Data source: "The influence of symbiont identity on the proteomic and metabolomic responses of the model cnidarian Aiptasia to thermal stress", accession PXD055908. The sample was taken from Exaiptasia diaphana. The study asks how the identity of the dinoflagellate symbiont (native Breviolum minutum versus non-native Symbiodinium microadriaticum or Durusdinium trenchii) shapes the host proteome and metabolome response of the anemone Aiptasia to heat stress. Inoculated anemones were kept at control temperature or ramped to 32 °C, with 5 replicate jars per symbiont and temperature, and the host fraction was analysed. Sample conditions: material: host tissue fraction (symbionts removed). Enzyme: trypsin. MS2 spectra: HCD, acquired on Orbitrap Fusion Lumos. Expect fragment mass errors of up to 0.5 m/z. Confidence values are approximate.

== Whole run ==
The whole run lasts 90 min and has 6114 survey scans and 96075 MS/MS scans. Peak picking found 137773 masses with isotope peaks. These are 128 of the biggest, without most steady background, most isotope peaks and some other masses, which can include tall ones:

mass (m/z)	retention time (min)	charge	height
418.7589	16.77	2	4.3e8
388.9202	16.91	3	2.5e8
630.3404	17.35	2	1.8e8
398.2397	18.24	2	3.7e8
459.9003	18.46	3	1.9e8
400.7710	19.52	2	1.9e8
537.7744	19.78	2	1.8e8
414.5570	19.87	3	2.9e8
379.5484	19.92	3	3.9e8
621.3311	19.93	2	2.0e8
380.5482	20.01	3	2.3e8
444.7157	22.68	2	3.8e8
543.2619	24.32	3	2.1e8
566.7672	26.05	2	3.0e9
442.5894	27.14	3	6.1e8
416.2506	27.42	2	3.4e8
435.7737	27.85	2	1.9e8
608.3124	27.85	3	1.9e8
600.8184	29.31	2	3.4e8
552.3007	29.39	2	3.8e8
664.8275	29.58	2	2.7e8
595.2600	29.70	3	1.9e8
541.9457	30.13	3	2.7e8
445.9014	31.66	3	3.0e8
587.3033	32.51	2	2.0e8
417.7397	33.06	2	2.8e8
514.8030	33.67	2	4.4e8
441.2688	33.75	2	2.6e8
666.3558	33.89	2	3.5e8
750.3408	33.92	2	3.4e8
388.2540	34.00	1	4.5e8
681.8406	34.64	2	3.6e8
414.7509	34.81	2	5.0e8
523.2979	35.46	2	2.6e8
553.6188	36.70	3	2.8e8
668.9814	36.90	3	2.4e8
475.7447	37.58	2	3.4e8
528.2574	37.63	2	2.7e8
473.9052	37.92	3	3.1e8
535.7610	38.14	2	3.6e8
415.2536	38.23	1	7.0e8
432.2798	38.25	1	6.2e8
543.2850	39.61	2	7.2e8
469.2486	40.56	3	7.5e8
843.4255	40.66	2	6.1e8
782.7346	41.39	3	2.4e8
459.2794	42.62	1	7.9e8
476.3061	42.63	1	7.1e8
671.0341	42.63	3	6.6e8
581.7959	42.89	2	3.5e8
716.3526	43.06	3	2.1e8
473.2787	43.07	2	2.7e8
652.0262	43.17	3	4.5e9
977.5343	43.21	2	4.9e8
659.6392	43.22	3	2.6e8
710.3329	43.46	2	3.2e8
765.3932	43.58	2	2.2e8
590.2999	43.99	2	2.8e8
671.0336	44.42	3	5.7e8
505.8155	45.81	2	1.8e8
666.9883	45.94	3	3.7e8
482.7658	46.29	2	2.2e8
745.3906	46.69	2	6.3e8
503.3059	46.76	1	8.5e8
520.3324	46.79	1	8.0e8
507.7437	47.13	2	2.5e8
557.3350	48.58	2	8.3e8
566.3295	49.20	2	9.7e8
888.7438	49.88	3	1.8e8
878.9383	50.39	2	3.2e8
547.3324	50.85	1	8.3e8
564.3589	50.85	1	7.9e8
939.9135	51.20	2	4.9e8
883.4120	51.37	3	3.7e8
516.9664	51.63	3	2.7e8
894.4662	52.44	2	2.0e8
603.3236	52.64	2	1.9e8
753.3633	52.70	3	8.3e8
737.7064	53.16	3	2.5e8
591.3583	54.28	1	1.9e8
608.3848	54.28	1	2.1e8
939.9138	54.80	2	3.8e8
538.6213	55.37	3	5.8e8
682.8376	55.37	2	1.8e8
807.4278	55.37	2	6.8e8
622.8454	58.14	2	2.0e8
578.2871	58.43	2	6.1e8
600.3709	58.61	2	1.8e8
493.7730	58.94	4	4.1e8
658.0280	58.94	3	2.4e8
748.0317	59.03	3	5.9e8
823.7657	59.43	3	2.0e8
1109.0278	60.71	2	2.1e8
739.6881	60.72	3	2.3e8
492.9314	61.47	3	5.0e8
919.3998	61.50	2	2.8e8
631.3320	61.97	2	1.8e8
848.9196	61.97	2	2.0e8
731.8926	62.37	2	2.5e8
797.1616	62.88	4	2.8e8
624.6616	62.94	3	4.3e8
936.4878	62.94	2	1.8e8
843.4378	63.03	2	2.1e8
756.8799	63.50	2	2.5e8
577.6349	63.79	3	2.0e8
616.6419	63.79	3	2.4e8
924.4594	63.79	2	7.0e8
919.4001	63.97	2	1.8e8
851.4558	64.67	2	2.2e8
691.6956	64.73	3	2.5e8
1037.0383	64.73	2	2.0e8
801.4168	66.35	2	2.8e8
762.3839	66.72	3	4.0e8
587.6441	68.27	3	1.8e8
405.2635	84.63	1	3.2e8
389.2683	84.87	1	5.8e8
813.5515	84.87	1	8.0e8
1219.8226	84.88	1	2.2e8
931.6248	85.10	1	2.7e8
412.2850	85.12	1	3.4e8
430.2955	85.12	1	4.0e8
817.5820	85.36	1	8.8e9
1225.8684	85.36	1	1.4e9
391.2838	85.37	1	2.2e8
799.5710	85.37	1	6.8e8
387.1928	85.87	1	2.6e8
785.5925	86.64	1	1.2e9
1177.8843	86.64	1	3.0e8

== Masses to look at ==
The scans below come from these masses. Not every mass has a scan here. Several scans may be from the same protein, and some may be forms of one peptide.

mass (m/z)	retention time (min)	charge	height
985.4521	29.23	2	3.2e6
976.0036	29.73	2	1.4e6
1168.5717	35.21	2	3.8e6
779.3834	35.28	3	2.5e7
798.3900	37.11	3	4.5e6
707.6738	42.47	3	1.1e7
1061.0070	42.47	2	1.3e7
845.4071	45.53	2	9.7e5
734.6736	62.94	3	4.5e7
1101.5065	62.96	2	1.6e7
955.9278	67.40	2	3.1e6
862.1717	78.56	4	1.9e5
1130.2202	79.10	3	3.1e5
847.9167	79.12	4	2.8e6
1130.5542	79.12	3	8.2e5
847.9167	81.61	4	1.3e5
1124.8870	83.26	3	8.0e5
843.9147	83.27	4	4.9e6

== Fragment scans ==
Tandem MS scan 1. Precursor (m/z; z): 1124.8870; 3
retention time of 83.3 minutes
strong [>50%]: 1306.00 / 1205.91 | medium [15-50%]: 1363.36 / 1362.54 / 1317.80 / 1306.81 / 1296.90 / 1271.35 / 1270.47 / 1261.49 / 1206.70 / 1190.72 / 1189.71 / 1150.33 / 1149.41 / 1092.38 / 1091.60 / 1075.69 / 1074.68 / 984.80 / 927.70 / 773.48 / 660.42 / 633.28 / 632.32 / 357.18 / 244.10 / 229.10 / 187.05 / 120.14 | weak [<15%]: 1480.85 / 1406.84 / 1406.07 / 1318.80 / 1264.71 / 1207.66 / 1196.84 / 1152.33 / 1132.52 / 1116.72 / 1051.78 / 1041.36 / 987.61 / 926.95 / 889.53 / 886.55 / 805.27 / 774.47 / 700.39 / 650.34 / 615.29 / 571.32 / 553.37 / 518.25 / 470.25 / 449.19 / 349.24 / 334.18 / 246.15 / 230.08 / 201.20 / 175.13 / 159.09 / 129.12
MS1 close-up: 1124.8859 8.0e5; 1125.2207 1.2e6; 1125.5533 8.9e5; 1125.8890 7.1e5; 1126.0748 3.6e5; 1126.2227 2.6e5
Peak labels: 175.13 -> y1 +R; 201.20 -> y3++ +LL; 660.42 -> y5 +MQ; 773.48 -> y6 +I; 886.55 -> y7 +L; 987.61 -> y8 +T; 1074.68 -> y9 +S; 1189.71 -> y10 +D; 1317.80 -> y11 +K; 1480.85 -> y12 +Y; 805.27 -> y13++ +K; 926.95 -> y15++ +ED; 984.80 -> y16++ +D; 1041.36 -> y17++ +L; 1091.60 -> y18++ +T; 1149.41 -> y19++ +D; 1205.91 -> y20++ +L; 1270.47 -> y21++ +E; 1306.00 -> y22++ +A; 1362.54 -> y23++ +I; 1406.07 -> y24++ +S; 187.05 -> b2 +DA; 334.18 -> b3 +F; 449.19 -> b4 +D; 650.34 -> b6 +NS; 1196.84 -> y20-H2O++; 1296.90 -> y22-H2O++; 632.32 -> b6-H2O; 159.09 -> a2; 120.14 -> imm F; 1075.69 -> y9 M+1; 1190.72 -> y10 M+1; 1318.80 -> y11 M+1
Likeliest peptide: DAFDNSIAELDTLDEDKYKDSTLIMQLLR
Estimated confidence: 99%

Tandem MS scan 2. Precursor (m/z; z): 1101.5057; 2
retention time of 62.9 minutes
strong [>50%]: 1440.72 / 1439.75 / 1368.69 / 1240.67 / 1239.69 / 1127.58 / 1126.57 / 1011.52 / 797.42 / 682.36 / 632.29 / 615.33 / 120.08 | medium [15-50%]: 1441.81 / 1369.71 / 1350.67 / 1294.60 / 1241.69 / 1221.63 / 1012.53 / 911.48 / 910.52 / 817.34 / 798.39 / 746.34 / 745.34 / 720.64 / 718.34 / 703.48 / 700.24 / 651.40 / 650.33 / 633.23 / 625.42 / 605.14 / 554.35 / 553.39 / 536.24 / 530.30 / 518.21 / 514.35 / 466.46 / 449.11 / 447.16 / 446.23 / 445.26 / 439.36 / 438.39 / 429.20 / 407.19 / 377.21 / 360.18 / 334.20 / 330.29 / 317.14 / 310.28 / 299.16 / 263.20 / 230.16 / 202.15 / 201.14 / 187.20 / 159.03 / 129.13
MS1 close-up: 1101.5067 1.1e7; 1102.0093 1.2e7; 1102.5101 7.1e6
Relative to scan 1, this peptide measures about 1170.64 Da lighter. Shared peaks include scan 1's b2, b3, b4 and b6. Moved by the same mass, divided by the ion's charge: scan 1's y12 to 310.28 (y2 here), y22++ to 720.64 (y12++ here).
Peak labels: 310.28 -> y2 +YK; 438.39 -> y3 +K; 553.39 -> y4 +D; 682.36 -> y5 +E; 797.42 -> y6 +D; 910.52 -> y7 +L; 1011.52 -> y8 +T; 1126.57 -> y9 +D; 1239.69 -> y10 +L; 1368.69 -> y11 +E; 1439.75 -> y12 +A; 720.64 -> y12++; 187.20 -> b2 +DA; 334.20 -> b3 +F; 449.11 -> b4 +D; 650.33 -> b6 +NS; 129.13 -> y1-H2O; 536.24 -> y4-NH3; 1221.63 -> y10-H2O; 1350.67 -> y11-H2O; 632.29 -> b6-H2O; 745.34 -> b7-H2O; 746.34 -> b7-NH3; 817.34 -> b8-NH3; 159.03 -> a2; 120.08 -> imm F; 651.40 -> b6 M+1; 798.39 -> y6 M+1; 1012.53 -> y8 M+1; 1127.58 -> y9 M+1; 1240.67 -> y10 M+1; 1369.71 -> y11 M+1; 1440.72 -> y12 M+1
Likeliest peptide: DAFDNSIAELDTLDEDKYK
Estimated confidence: 99%

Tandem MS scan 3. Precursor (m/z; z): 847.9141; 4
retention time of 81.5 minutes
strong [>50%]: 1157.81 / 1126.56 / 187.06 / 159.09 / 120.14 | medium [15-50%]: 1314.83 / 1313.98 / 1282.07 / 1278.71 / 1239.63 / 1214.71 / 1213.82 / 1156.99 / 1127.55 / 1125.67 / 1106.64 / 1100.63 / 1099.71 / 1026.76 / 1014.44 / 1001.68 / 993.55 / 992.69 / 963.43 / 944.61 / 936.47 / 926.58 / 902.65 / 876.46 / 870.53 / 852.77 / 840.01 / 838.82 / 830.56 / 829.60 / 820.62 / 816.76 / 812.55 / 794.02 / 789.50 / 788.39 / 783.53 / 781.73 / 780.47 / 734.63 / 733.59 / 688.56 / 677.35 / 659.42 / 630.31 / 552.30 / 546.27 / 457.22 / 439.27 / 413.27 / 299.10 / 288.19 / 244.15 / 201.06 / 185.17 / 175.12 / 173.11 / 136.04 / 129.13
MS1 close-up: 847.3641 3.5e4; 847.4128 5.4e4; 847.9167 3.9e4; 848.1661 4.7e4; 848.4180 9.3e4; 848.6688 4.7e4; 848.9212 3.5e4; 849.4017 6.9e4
Against scan 1, this peptide measures about 15.99 Da heavier. The peaks in common include that scan's b2 and y1. Shifted by that mass, divided by the ion's charge: that scan's y6 to 789.50, y7 to 902.65, y16++ to 992.69, y18++ to 1099.71, y19++ to 1156.99.
Peak labels: 175.12 -> y1 +R; 288.19 -> y2 +L; 789.50 -> y6; 902.65 -> y7 +L; 870.53 -> y14++; 992.69 -> y16++ +DE; 1099.71 -> y18++ +TL; 733.59 -> y18+++; 1156.99 -> y19++ +D; 1213.82 -> y20++ +L; 852.77 -> y21+++ +E; 1313.98 -> y22++ +A; 876.46 -> y22+++; 187.06 -> b2 +DA; 963.43 -> b9; 659.42 -> y5-NH3; 159.09 -> a2; 546.27 -> b5-NH3 or y9++; 120.14 -> imm F; 136.04 -> imm Y
Likeliest peptide: DAFDNSIAELDTLDEDKYKDSTLIM[Oxidation]QLLR
Estimated confidence: 99%

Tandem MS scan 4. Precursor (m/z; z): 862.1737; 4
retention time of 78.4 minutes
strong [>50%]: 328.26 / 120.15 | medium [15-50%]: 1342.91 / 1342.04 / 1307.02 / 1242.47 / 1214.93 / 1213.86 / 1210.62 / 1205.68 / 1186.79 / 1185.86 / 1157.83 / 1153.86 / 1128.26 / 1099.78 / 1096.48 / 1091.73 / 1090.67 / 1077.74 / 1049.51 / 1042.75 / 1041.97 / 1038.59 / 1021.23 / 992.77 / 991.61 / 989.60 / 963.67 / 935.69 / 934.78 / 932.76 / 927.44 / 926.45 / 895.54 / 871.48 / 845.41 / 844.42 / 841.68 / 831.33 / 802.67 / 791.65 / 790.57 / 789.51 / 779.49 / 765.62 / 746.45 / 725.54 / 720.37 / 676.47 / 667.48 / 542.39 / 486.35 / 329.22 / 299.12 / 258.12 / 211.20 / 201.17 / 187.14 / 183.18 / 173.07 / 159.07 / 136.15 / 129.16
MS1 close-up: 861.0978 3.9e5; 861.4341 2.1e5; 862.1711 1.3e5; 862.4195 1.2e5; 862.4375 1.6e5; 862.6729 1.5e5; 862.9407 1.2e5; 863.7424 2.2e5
Peak labels: 201.17 -> y3++ +LLR; 676.47 -> y5 +M[Oxidation]Q; 1090.67 -> y9; 1205.68 -> y10 +D; 667.48 -> y11++ +K; 1021.23 -> y16++; 1077.74 -> y17++ +L; 1128.26 -> y18++ +T; 1185.86 -> y19++ +D; 1242.47 -> y20++ +L; 1307.02 -> y21++ +E; 1342.04 -> y22++ +A; 895.54 -> y22+++; 187.14 -> b2 +DA; 159.07 -> a2; 789.51 -> y6 or b14++; 120.15 -> imm F; 136.15 -> imm Y
Likeliest peptide: DAFDNSIAELDTLD[Carbamidomethyl]EDKYKDSTLIM[Oxidation]QLLR
Estimated confidence: 30%
Alternatives: DAFDNSIAELD[Carbamidomethyl]TLDEDKYKDSTLIM[Oxidation]QLLR (confidence 10%); DAFDNSIAELDTLDE[Carbamidomethyl]DKYKDSTLIM[Oxidation]QLLR (confidence 10%); DAFDNSIAELDTLDED[Carbamidomethyl]KYKDSTLIM[Oxidation]QLLR (confidence 5%)
The peaks do not settle the modification site.

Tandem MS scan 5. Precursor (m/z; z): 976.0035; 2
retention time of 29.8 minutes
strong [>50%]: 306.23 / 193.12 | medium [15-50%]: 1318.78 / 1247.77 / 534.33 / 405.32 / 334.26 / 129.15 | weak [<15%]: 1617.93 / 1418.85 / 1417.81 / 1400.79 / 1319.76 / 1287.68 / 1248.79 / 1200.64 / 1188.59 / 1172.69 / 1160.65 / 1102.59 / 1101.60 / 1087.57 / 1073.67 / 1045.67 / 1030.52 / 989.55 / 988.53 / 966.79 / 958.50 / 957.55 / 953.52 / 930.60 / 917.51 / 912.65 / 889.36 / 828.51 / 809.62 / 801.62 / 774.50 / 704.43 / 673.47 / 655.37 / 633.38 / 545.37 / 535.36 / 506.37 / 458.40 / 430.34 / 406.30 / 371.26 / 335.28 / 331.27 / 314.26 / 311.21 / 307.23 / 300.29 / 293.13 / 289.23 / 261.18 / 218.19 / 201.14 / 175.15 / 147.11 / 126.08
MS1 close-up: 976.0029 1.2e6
Peak labels: 147.11 -> y1 +K; 218.19 -> y2 +A; 331.27 -> y3 +I; 430.34 -> y4 +V; 545.37 -> y5 +D; 673.47 -> y6 +K; 801.62 -> y7 +K; 930.60 -> y8 +E; 1045.67 -> y9 +D; 1160.65 -> y10 +D; 1247.77 -> y11 +S; 1318.78 -> y12 +A; 1417.81 -> y13 +V; 1617.93 -> y15 +AE; 809.62 -> y15++; 334.26 -> b2 +[Carbamidomethyl]-YL; 405.32 -> b3 +A; 534.33 -> b4 +E; 633.38 -> b5 +V; 704.43 -> b6 +A; 129.15 -> y1-H2O; 201.14 -> y2-NH3; 314.26 -> y3-NH3; 912.65 -> y8-H2O; 1400.79 -> y13-NH3; 193.12 -> a1; 306.23 -> a2; 506.37 -> a4; 406.30 -> b3 M+1; 535.36 -> b4 M+1; 1248.79 -> y11 M+1; 1319.76 -> y12 M+1; 1418.85 -> y13 M+1
Likeliest peptide: [Carbamidomethyl]-YLAEVASDDEKKDVIAK
Estimated confidence: 75%

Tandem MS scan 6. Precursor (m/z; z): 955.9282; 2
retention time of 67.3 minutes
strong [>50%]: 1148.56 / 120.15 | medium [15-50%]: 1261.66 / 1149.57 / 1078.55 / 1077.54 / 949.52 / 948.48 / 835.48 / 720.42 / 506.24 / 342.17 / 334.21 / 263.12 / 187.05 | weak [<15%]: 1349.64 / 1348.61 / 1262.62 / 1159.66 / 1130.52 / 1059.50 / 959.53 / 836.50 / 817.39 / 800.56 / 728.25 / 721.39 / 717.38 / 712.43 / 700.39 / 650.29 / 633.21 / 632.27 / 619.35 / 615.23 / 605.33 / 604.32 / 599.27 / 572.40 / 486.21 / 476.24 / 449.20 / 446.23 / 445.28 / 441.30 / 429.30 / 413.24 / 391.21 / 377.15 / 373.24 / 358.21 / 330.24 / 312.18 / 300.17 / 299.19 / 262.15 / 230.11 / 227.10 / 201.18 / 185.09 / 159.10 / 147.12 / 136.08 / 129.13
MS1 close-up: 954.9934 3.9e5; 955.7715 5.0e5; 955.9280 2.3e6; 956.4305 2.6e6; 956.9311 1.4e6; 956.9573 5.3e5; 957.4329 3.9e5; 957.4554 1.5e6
Relative to scan 2, the neutral mass is about 291.15 Da lighter. Shared peaks include that scan's b2, b3, b4 and b6. Moved by the same mass: that scan's y3 to 147.12 (y1 here), y4 to 262.15 (y2 here), y5 to 391.21 (y3 here), y6 to 506.24 (y4 here), y7 to 619.35 (y5 here).
Peak labels: 147.12 -> y1 +K; 262.15 -> y2 +D; 391.21 -> y3 +E; 506.24 -> y4 +D; 619.35 -> y5 +L; 720.42 -> y6 +T; 835.48 -> y7 +D; 948.48 -> y8 +L; 1077.54 -> y9 +E; 1148.56 -> y10 +A; 1261.66 -> y11 +I; 1348.61 -> y12 +S; 187.05 -> b2 +DA; 334.21 -> b3 +F; 449.20 -> b4 +D; 650.29 -> b6 +NS; 129.13 -> y1-H2O; 373.24 -> y3-H2O; 1130.52 -> y10-H2O; 632.27 -> b6-H2O; 159.10 -> a2; 1059.50 -> b10-NH3 or y9-H2O; 120.15 -> imm F; 721.39 -> y6 M+1; 836.50 -> y7 M+1; 949.52 -> y8 M+1; 1078.55 -> y9 M+1; 1149.57 -> y10 M+1; 1262.62 -> y11 M+1; 1349.64 -> y12 M+1
Likeliest peptide: DAFDNSIAELDTLDEDK
Estimated confidence: 99%

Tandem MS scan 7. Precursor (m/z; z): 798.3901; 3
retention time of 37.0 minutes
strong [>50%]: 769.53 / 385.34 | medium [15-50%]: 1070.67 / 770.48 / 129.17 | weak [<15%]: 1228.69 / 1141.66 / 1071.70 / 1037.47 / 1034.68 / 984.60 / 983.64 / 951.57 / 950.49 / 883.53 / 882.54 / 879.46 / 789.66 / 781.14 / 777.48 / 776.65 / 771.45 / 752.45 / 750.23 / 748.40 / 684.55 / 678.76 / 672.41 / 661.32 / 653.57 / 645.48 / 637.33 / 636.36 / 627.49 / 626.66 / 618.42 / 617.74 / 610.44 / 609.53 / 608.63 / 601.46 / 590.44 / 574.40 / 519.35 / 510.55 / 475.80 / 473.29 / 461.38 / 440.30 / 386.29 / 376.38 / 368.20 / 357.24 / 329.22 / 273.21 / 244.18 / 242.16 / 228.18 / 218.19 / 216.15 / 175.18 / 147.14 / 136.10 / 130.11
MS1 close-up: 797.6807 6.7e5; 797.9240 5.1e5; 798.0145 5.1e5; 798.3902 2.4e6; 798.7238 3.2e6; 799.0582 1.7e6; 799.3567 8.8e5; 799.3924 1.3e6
Peak labels: 175.18 -> y1 +R; 385.34 -> y3 +PI; 601.46 -> y5 +TD; 672.41 -> y6 +A; 769.53 -> y7 +P; 882.54 -> y8 +L; 983.64 -> y9 +T; 1070.67 -> y10 +S; 1141.66 -> y11 +A; 1228.69 -> y12 +S; 273.21 -> b2 +[Carbamidomethyl]-SK; 473.29 -> b4 +EA; 636.36 -> b5 +Y; 440.30 -> b7++ +NE; 950.49 -> b8 +A; 475.80 -> b8++; 1037.47 -> b9 +S; 519.35 -> b9++; 752.45 -> y7-NH3; 617.74 -> b11-H2O++; 653.57 -> b12-H2O++; 136.10 -> imm Y; 386.29 -> y3 M+1; 770.48 -> y7 M+1; 883.53 -> y8 M+1; 951.57 -> b8 M+1; 984.60 -> y9 M+1; 1071.70 -> y10 M+1
Likeliest peptide: [Carbamidomethyl]-SKEAYNEASQSASTLPATDPIR
Estimated confidence: 60%
Alternatives: SKE[Carbamidomethyl]AYNEASQSASTLPATDPIR (confidence 10%)
The peaks do not settle the modification site.

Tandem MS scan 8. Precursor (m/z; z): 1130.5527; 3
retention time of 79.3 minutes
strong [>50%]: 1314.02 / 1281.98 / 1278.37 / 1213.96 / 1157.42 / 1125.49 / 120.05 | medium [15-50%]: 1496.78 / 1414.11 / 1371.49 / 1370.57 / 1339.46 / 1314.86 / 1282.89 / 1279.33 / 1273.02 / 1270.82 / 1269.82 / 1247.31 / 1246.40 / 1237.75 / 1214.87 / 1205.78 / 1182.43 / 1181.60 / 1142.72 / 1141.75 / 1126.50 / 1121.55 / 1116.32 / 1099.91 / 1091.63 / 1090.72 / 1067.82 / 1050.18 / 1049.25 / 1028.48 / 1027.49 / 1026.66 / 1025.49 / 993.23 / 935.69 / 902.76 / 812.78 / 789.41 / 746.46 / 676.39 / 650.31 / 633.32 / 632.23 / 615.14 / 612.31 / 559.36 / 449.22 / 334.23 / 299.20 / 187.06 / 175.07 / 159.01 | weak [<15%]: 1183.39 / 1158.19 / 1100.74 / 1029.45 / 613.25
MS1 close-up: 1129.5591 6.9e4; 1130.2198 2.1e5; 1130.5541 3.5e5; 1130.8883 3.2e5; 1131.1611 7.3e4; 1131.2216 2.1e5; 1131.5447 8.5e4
Peak labels: 175.07 -> y1 +R; 676.39 -> y5; 789.41 -> y6 +I; 902.76 -> y7 +L; 1090.72 -> y9 +ST; 1205.78 -> y10 +D; 1496.78 -> y12 +YK; 1049.25 -> y17++; 1099.91 -> y18++ +T; 1157.42 -> y19++ +D; 1213.96 -> y20++ +L; 1278.37 -> y21++ +E; 1314.02 -> y22++ +A; 1370.57 -> y23++ +I; 1414.11 -> y24++ +S; 187.06 -> b2 +DA; 334.23 -> b3 +F; 449.22 -> b4 +D; 650.31 -> b6 +NS; 632.23 -> b6-H2O; 633.32 -> b6-NH3; 746.46 -> b7-NH3; 120.05 -> imm F; 1091.63 -> y9 M+1
Likeliest peptide: DAFDNSIAELDTLDEDKYKDSTLIM[Oxidation]QLLR selected as M+1
Estimated confidence: 99%

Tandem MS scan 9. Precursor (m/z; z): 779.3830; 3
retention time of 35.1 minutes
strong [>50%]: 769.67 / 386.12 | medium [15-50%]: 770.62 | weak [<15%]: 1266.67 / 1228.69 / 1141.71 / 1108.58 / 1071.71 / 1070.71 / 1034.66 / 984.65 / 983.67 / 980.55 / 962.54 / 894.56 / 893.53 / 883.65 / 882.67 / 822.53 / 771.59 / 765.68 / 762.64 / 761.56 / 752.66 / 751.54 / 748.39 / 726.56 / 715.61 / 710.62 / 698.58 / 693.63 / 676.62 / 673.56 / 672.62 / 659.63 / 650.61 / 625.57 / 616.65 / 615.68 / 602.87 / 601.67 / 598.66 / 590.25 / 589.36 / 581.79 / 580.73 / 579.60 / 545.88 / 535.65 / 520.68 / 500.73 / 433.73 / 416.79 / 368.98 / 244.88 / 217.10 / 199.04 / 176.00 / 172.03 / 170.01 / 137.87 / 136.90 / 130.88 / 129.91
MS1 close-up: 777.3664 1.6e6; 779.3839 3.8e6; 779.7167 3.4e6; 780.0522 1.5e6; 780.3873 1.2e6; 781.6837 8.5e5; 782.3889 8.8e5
Peak labels: 601.67 -> y5; 672.62 -> y6 +A; 769.67 -> y7 +P; 882.67 -> y8 +L; 983.67 -> y9 +T; 1070.71 -> y10 +S; 1141.71 -> y11 +A; 893.53 -> b8; 980.55 -> b9 +S; 1108.58 -> b10 +Q; 1266.67 -> b12 +SA; 751.54 -> y7-H2O; 962.54 -> b9-H2O; 673.56 -> y6 M+1; 770.62 -> y7 M+1; 883.65 -> y8 M+1; 894.56 -> b8 M+1; 984.65 -> y9 M+1; 1071.71 -> y10 M+1
Likeliest peptide: SKEAYNEASQSASTLPATDPIR
Estimated confidence: 99%

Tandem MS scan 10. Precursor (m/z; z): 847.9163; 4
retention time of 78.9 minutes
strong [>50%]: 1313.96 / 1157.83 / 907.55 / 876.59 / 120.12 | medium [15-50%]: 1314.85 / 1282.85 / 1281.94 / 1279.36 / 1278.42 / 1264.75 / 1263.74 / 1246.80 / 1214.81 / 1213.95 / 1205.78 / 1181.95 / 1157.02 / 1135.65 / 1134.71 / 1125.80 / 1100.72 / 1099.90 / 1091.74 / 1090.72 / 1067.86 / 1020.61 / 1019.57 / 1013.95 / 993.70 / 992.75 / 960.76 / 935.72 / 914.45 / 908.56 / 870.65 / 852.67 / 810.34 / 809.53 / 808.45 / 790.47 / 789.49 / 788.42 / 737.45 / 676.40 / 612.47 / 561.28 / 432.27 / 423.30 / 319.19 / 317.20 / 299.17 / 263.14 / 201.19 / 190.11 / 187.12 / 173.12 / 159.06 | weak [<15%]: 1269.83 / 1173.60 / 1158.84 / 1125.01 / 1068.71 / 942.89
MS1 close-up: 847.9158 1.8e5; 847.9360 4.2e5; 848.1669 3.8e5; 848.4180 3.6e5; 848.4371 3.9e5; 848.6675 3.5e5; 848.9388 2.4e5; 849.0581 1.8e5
Same precursor as scan 3, but 3 min earlier. Shared peaks include scan 3's y14++, y16++, y18++, y19++, y20++, y21+++, y22++ and y22+++.
Peak labels: 201.19 -> y3++ +LLR; 676.40 -> y5 +M[Oxidation]Q; 1090.72 -> y9; 1205.78 -> y10 +D; 870.65 -> y14++; 992.75 -> y16++ +DE; 1099.90 -> y18++ +TL; 1157.02 -> y19++ +D; 1213.95 -> y20++ +L; 1278.42 -> y21++ +E; 852.67 -> y21+++; 1313.96 -> y22++ +A; 876.59 -> y22+++; 942.89 -> y24+++ +SI; 187.12 -> b2 +DA; 1173.60 -> b11-H2O; 159.06 -> a2; 1019.57 -> b18-H2O++ or y26+++; 120.12 -> imm F; 1091.74 -> y9 M+1
Likeliest peptide: DAFDNSIAELDTLDEDKYKDSTLIM[Oxidation]QLLR
Estimated confidence: 99%

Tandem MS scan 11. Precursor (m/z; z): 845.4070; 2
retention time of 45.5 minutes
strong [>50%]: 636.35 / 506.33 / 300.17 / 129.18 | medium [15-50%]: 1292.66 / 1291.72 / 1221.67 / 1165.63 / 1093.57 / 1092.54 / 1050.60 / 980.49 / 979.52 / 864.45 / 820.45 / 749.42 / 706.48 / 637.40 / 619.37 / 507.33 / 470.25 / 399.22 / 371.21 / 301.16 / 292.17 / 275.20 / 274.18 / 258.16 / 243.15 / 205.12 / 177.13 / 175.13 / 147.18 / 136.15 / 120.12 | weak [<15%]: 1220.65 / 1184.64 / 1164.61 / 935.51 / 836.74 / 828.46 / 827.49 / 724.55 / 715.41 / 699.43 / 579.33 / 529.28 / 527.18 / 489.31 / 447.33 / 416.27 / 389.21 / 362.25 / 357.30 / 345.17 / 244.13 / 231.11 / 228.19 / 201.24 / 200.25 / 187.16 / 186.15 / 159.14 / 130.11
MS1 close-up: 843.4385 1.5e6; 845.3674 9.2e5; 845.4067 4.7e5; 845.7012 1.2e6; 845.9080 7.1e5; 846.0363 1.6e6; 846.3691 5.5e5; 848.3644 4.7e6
Peak labels: 175.13 -> y1 +R; 506.33 -> y4 +PSF; 864.45 -> y7 +END; 979.52 -> y8 +D; 1092.54 -> y9 +L; 1220.65 -> y10 +K; 1291.72 -> y11 +A; 724.55 -> y13++ +GV; 243.15 -> b2 +[Acetyl]-AE; 300.17 -> b3 +G; 399.22 -> b4 +V; 470.25 -> b5 +A; 1184.64 -> b11; 489.31 -> y4-NH3; 371.21 -> a4; 836.74 -> prec-H2O++; 120.12 -> imm F; 507.33 -> y4 M+1; 980.49 -> y8 M+1; 1093.57 -> y9 M+1; 1292.66 -> y11 M+1
Likeliest peptide: [Acetyl]-AEGVAKLDENDPSFR
Estimated confidence: 99%

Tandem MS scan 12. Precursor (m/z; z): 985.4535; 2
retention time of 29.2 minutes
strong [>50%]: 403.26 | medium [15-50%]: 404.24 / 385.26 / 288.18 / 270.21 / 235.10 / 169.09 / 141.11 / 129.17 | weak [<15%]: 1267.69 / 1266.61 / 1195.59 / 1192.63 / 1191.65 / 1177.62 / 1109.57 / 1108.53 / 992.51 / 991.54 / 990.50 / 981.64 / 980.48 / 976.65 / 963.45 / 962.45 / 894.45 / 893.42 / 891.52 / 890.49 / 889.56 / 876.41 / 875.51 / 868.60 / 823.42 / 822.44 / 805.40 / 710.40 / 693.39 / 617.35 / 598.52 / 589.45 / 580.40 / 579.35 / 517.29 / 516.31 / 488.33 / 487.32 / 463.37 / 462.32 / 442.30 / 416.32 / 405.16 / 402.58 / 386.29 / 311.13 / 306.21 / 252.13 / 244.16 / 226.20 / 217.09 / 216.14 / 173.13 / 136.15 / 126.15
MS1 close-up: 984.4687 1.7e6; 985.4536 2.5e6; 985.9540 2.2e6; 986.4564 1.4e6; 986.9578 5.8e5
Against scan 9, the neutral mass is about 366.23 Da lighter. Shared peaks include that scan's b8, b9, b10 and b12. Moved by the same mass: scan 9's y5 to 235.10 (y2 here), y6 to 306.21 (y3 here), y7 to 403.26 (y4 here), y8 to 516.31 (y5 here), y9 to 617.35 (y6 here).
Peak labels: 235.10 -> y2 +TD; 306.21 -> y3 +A; 403.26 -> y4 +P; 516.31 -> y5 +L; 617.35 -> y6 +T; 990.50 -> y10; 216.14 -> b2 +SK; 416.32 -> b4 +EA; 579.35 -> b5 +Y; 693.39 -> b6 +N; 822.44 -> b7 +E; 893.42 -> b8 +A; 980.48 -> b9 +S; 1108.53 -> b10 +Q; 1195.59 -> b11 +S; 1266.61 -> b12 +A; 288.18 -> y3-H2O; 385.26 -> y4-H2O; 805.40 -> b7-NH3; 875.51 -> b8-H2O; 876.41 -> b8-NH3; 962.45 -> b9-H2O; 1177.62 -> b11-H2O; 589.45 -> b11-H2O++; 976.65 -> prec-H2O++; 136.15 -> imm Y; 386.29 -> y4-H2O M+1; 404.24 -> y4 M+1; 823.42 -> b7 M+1; 894.45 -> b8 M+1; 981.64 -> b9 M+1; 1109.57 -> b10 M+1; 1267.69 -> b12 M+1
Likeliest peptide: SKEAYNEASQSASTLPATD
Estimated confidence: 99%

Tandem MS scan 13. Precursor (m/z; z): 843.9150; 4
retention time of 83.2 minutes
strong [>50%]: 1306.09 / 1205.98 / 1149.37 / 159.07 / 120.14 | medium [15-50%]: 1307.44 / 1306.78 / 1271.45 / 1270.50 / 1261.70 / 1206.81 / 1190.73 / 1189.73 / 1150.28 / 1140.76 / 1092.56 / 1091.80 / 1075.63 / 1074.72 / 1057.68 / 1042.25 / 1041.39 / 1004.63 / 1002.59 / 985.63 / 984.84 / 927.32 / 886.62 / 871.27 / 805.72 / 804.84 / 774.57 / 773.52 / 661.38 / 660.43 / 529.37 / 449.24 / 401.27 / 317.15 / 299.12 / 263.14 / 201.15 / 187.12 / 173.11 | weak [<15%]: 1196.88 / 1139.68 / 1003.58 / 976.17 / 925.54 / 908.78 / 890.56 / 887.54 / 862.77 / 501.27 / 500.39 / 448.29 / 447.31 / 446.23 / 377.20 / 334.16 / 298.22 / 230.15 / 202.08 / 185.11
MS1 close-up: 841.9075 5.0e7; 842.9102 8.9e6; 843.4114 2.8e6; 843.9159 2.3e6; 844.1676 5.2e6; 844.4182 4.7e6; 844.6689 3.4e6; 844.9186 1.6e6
The same neutral mass as scan 1, in a different charge state and at about the same time. Recurring here: scan 1's y15++, y16++, y17++, y18++, y19++, y20++, y21++ and y22++.
Peak labels: 401.27 -> y3 +LLR; 201.15 -> y3++; 529.37 -> y4 +Q; 660.43 -> y5 +M; 773.52 -> y6 +I; 886.62 -> y7 +L; 1074.72 -> y9 +ST; 1189.73 -> y10 +D; 862.77 -> y14++; 927.32 -> y15++ +E; 984.84 -> y16++ +D; 1041.39 -> y17++ +L; 1091.80 -> y18++ +T; 1149.37 -> y19++ +D; 1205.98 -> y20++ +L; 1270.50 -> y21++ +E; 1306.09 -> y22++ +A; 871.27 -> y22+++; 908.78 -> y23+++ +I; 187.12 -> b2 +DA; 334.16 -> b3 +F; 449.24 -> b4 +D; 1057.68 -> y9-NH3; 1196.88 -> y20-H2O++; 159.07 -> a2; 120.14 -> imm F; 661.38 -> y5 M+1; 774.57 -> y6 M+1; 1075.63 -> y9 M+1; 1190.73 -> y10 M+1
Likeliest peptide: DAFDNSIAELDTLDEDKYKDSTLIMQLLR
Estimated confidence: 99%

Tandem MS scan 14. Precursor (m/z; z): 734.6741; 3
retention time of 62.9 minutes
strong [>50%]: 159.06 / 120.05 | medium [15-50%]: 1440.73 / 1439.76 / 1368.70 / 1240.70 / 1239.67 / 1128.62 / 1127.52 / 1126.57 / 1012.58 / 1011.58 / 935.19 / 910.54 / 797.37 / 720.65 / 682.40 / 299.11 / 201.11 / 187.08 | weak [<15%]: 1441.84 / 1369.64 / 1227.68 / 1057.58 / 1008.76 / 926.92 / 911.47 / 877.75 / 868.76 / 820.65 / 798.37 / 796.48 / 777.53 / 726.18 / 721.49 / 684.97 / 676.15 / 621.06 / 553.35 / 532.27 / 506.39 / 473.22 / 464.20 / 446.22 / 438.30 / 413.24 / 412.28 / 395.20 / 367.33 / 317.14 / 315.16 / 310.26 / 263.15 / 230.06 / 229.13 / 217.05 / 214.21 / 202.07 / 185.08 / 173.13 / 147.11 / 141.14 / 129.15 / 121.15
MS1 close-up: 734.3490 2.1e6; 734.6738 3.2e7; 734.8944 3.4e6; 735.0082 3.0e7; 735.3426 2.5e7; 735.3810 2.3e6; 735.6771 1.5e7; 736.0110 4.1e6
The same neutral mass as scan 2, in a different charge state and at about the same time. The peaks in common include scan 2's y6, y7, y8, y9, y10, y11, y12 and y12++.
Peak labels: 147.11 -> y1 +K; 310.26 -> y2 +Y; 438.30 -> y3 +K; 553.35 -> y4 +D; 682.40 -> y5 +E; 797.37 -> y6 +D; 910.54 -> y7 +L; 1011.58 -> y8 +T; 506.39 -> y8++; 1126.57 -> y9 +D; 1239.67 -> y10 +L; 1368.70 -> y11 +E; 684.97 -> y11++; 1439.76 -> y12 +A; 720.65 -> y12++; 820.65 -> y14++ +SI; 877.75 -> y15++ +N; 935.19 -> y16++ +D; 1008.76 -> y17++ +F; 187.08 -> b2 +DA; 129.15 -> y1-H2O; 473.22 -> b9-H2O++; 159.06 -> a2; 120.05 -> imm F; 798.37 -> y6 M+1; 911.47 -> y7 M+1; 1012.58 -> y8 M+1; 1127.52 -> y9 M+1; 1240.70 -> y10 M+1; 1369.64 -> y11 M+1; 1440.73 -> y12 M+1
Likeliest peptide: DAFDNSIAELDTLDEDKYK
Estimated confidence: 99%

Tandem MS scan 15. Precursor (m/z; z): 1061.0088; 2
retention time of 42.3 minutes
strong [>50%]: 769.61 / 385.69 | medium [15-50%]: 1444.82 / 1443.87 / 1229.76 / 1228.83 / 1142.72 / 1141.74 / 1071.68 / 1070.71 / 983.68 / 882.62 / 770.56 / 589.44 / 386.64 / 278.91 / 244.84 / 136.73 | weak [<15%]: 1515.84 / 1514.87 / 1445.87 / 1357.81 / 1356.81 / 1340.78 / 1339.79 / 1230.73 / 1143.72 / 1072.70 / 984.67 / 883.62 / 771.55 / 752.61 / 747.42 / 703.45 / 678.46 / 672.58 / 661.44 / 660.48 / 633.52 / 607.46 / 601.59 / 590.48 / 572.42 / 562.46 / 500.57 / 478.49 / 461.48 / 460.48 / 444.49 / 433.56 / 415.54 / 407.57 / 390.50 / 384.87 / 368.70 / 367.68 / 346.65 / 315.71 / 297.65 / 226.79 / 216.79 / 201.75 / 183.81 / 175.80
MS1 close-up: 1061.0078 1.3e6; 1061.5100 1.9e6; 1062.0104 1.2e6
Compared with scan 9, the neutral mass is about 215.12 Da lighter. Recurring here: that scan's y5, y6, y7, y8, y9, y10 and y11. Shifted by that mass: that scan's b8 to 678.46 (b6 here).
Peak labels: 500.57 -> y4; 601.59 -> y5 +T; 672.58 -> y6 +A; 769.61 -> y7 +P; 882.62 -> y8 +L; 983.68 -> y9 +T; 1070.71 -> y10 +S; 1141.74 -> y11 +A; 1228.83 -> y12 +S; 1356.81 -> y13 +Q; 1443.87 -> y14 +S; 1514.87 -> y15 +A; 478.49 -> b4; 607.46 -> b5 +E; 678.46 -> b6 +A; 752.61 -> y7-NH3; 562.46 -> y11-H2O++; 1339.79 -> y13-NH3; 589.44 -> b5-H2O; 660.48 -> b6-H2O; 747.42 -> b7-H2O; 770.56 -> y7 M+1; 883.62 -> y8 M+1; 984.67 -> y9 M+1; 1071.68 -> y10 M+1; 1142.72 -> y11 M+1; 1229.76 -> y12 M+1; 1340.78 -> y13-NH3 M+1; 1357.81 -> y13 M+1; 1444.82 -> y14 M+1; 1515.84 -> y15 M+1
Likeliest peptide: EAYNEASQSASTLPATDPIR
Estimated confidence: 99%

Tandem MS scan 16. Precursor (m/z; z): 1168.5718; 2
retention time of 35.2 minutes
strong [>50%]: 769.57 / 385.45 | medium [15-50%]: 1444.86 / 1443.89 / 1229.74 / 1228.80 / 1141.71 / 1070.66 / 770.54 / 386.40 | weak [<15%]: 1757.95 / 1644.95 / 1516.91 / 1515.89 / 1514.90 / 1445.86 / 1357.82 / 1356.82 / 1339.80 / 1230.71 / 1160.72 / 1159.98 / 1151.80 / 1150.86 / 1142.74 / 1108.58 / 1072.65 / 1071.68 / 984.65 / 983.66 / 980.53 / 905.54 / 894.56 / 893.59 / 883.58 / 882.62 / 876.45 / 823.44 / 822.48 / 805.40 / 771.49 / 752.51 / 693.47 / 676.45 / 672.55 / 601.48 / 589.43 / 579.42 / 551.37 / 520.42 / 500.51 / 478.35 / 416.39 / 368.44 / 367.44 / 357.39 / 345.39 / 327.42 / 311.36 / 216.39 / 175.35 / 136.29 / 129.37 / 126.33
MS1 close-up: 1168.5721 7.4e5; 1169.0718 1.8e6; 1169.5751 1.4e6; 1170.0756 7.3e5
Same neutral mass as scan 9, in a different charge state and at about the same time. Shared peaks include that scan's b10, y5, y6, y7, y8, y9, y10 and y11.
Peak labels: 175.35 -> y1 +R; 385.45 -> y3 +PI; 500.51 -> y4 +D; 601.48 -> y5 +T; 672.55 -> y6 +A; 769.57 -> y7 +P; 882.62 -> y8 +L; 983.66 -> y9 +T; 1070.66 -> y10 +S; 1141.71 -> y11 +A; 1228.80 -> y12 +S; 1356.82 -> y13 +Q; 1443.89 -> y14 +S; 1514.90 -> y15 +A; 1757.95 -> y17 +NE; 216.39 -> b2 +SK; 345.39 -> b3 +E; 416.39 -> b4 +A; 579.42 -> b5 +Y; 693.47 -> b6 +N; 822.48 -> b7 +E; 893.59 -> b8 +A; 980.53 -> b9 +S; 1108.58 -> b10 +Q; 367.44 -> y3-H2O; 368.44 -> y3-NH3; 752.51 -> y7-NH3; 1339.80 -> y13-NH3; 327.42 -> b3-H2O; 676.45 -> b6-NH3; 805.40 -> b7-NH3; 876.45 -> b8-NH3; 551.37 -> a5; 1159.98 -> prec-H2O++; 136.29 -> imm Y; 386.40 -> y3 M+1; 770.54 -> y7 M+1; 823.44 -> b7 M+1; 883.58 -> y8 M+1; 894.56 -> b8 M+1; 984.65 -> y9 M+1; 1071.68 -> y10 M+1; 1142.74 -> y11 M+1; 1229.74 -> y12 M+1; 1357.82 -> y13 M+1; 1444.86 -> y14 M+1; 1515.89 -> y15 M+1
Likeliest peptide: SKEAYNEASQSASTLPATDPIR
Estimated confidence: 99%

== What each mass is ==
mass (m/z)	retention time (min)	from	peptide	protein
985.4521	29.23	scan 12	SKEAYNEASQSASTLPATD	14-3-3 domain-containing protein (A0A913XGI1)
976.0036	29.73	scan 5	[Carbamidomethyl]-YLAEVASDDEKKDVIAK (uncertain)	14-3-3 domain-containing protein (A0A913XGI1), if the peptide is right
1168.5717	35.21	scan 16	SKEAYNEASQSASTLPATDPIR	14-3-3 domain-containing protein (A0A913XGI1)
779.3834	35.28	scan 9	SKEAYNEASQSASTLPATDPIR	14-3-3 domain-containing protein (A0A913XGI1)
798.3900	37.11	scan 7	[Carbamidomethyl]-SKEAYNEASQSASTLPATDPIR (uncertain)	14-3-3 domain-containing protein (A0A913XGI1), if the peptide is right
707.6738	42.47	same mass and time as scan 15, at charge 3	EAYNEASQSASTLPATDPIR	14-3-3 domain-containing protein (A0A913XGI1)
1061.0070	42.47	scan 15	EAYNEASQSASTLPATDPIR	14-3-3 domain-containing protein (A0A913XGI1)
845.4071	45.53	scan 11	[Acetyl]-AEGVAKLDENDPSFR	HSac2 domain-containing protein (A0A913YT91)
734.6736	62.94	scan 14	DAFDNSIAELDTLDEDKYK	14-3-3 domain-containing protein (A0A913XGI1)
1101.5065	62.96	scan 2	DAFDNSIAELDTLDEDKYK	14-3-3 domain-containing protein (A0A913XGI1)
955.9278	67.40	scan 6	DAFDNSIAELDTLDEDK	14-3-3 domain-containing protein (A0A913XGI1)
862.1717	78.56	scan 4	DAFDNSIAELDTLD[Carbamidomethyl]EDKYKDSTLIM[Oxidation]QLLR (only a guess)	14-3-3 domain-containing protein (A0A913XGI1), if the peptide is right
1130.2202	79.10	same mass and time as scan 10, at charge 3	DAFDNSIAELDTLDEDKYKDSTLIM[Oxidation]QLLR	14-3-3 domain-containing protein (A0A913XGI1)
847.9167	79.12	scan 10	DAFDNSIAELDTLDEDKYKDSTLIM[Oxidation]QLLR	14-3-3 domain-containing protein (A0A913XGI1)
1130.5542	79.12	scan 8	DAFDNSIAELDTLDEDKYKDSTLIM[Oxidation]QLLR selected as M+1	14-3-3 domain-containing protein (A0A913XGI1)
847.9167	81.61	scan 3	DAFDNSIAELDTLDEDKYKDSTLIM[Oxidation]QLLR	14-3-3 domain-containing protein (A0A913XGI1)
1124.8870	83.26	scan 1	DAFDNSIAELDTLDEDKYKDSTLIMQLLR	14-3-3 domain-containing protein (A0A913XGI1)
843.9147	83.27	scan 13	DAFDNSIAELDTLDEDKYKDSTLIMQLLR	14-3-3 domain-containing protein (A0A913XGI1)

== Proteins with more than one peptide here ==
- Scans 1, 2, 3, 6, 8, 9, 10, 12, 13, 14, 15 and 16: 6 peptides of 14-3-3 domain-containing protein (A0A913XGI1). These scans cover residues 149-170 and 197-225 of its 244 residues. Scans 4, 5 and 7 may belong here too.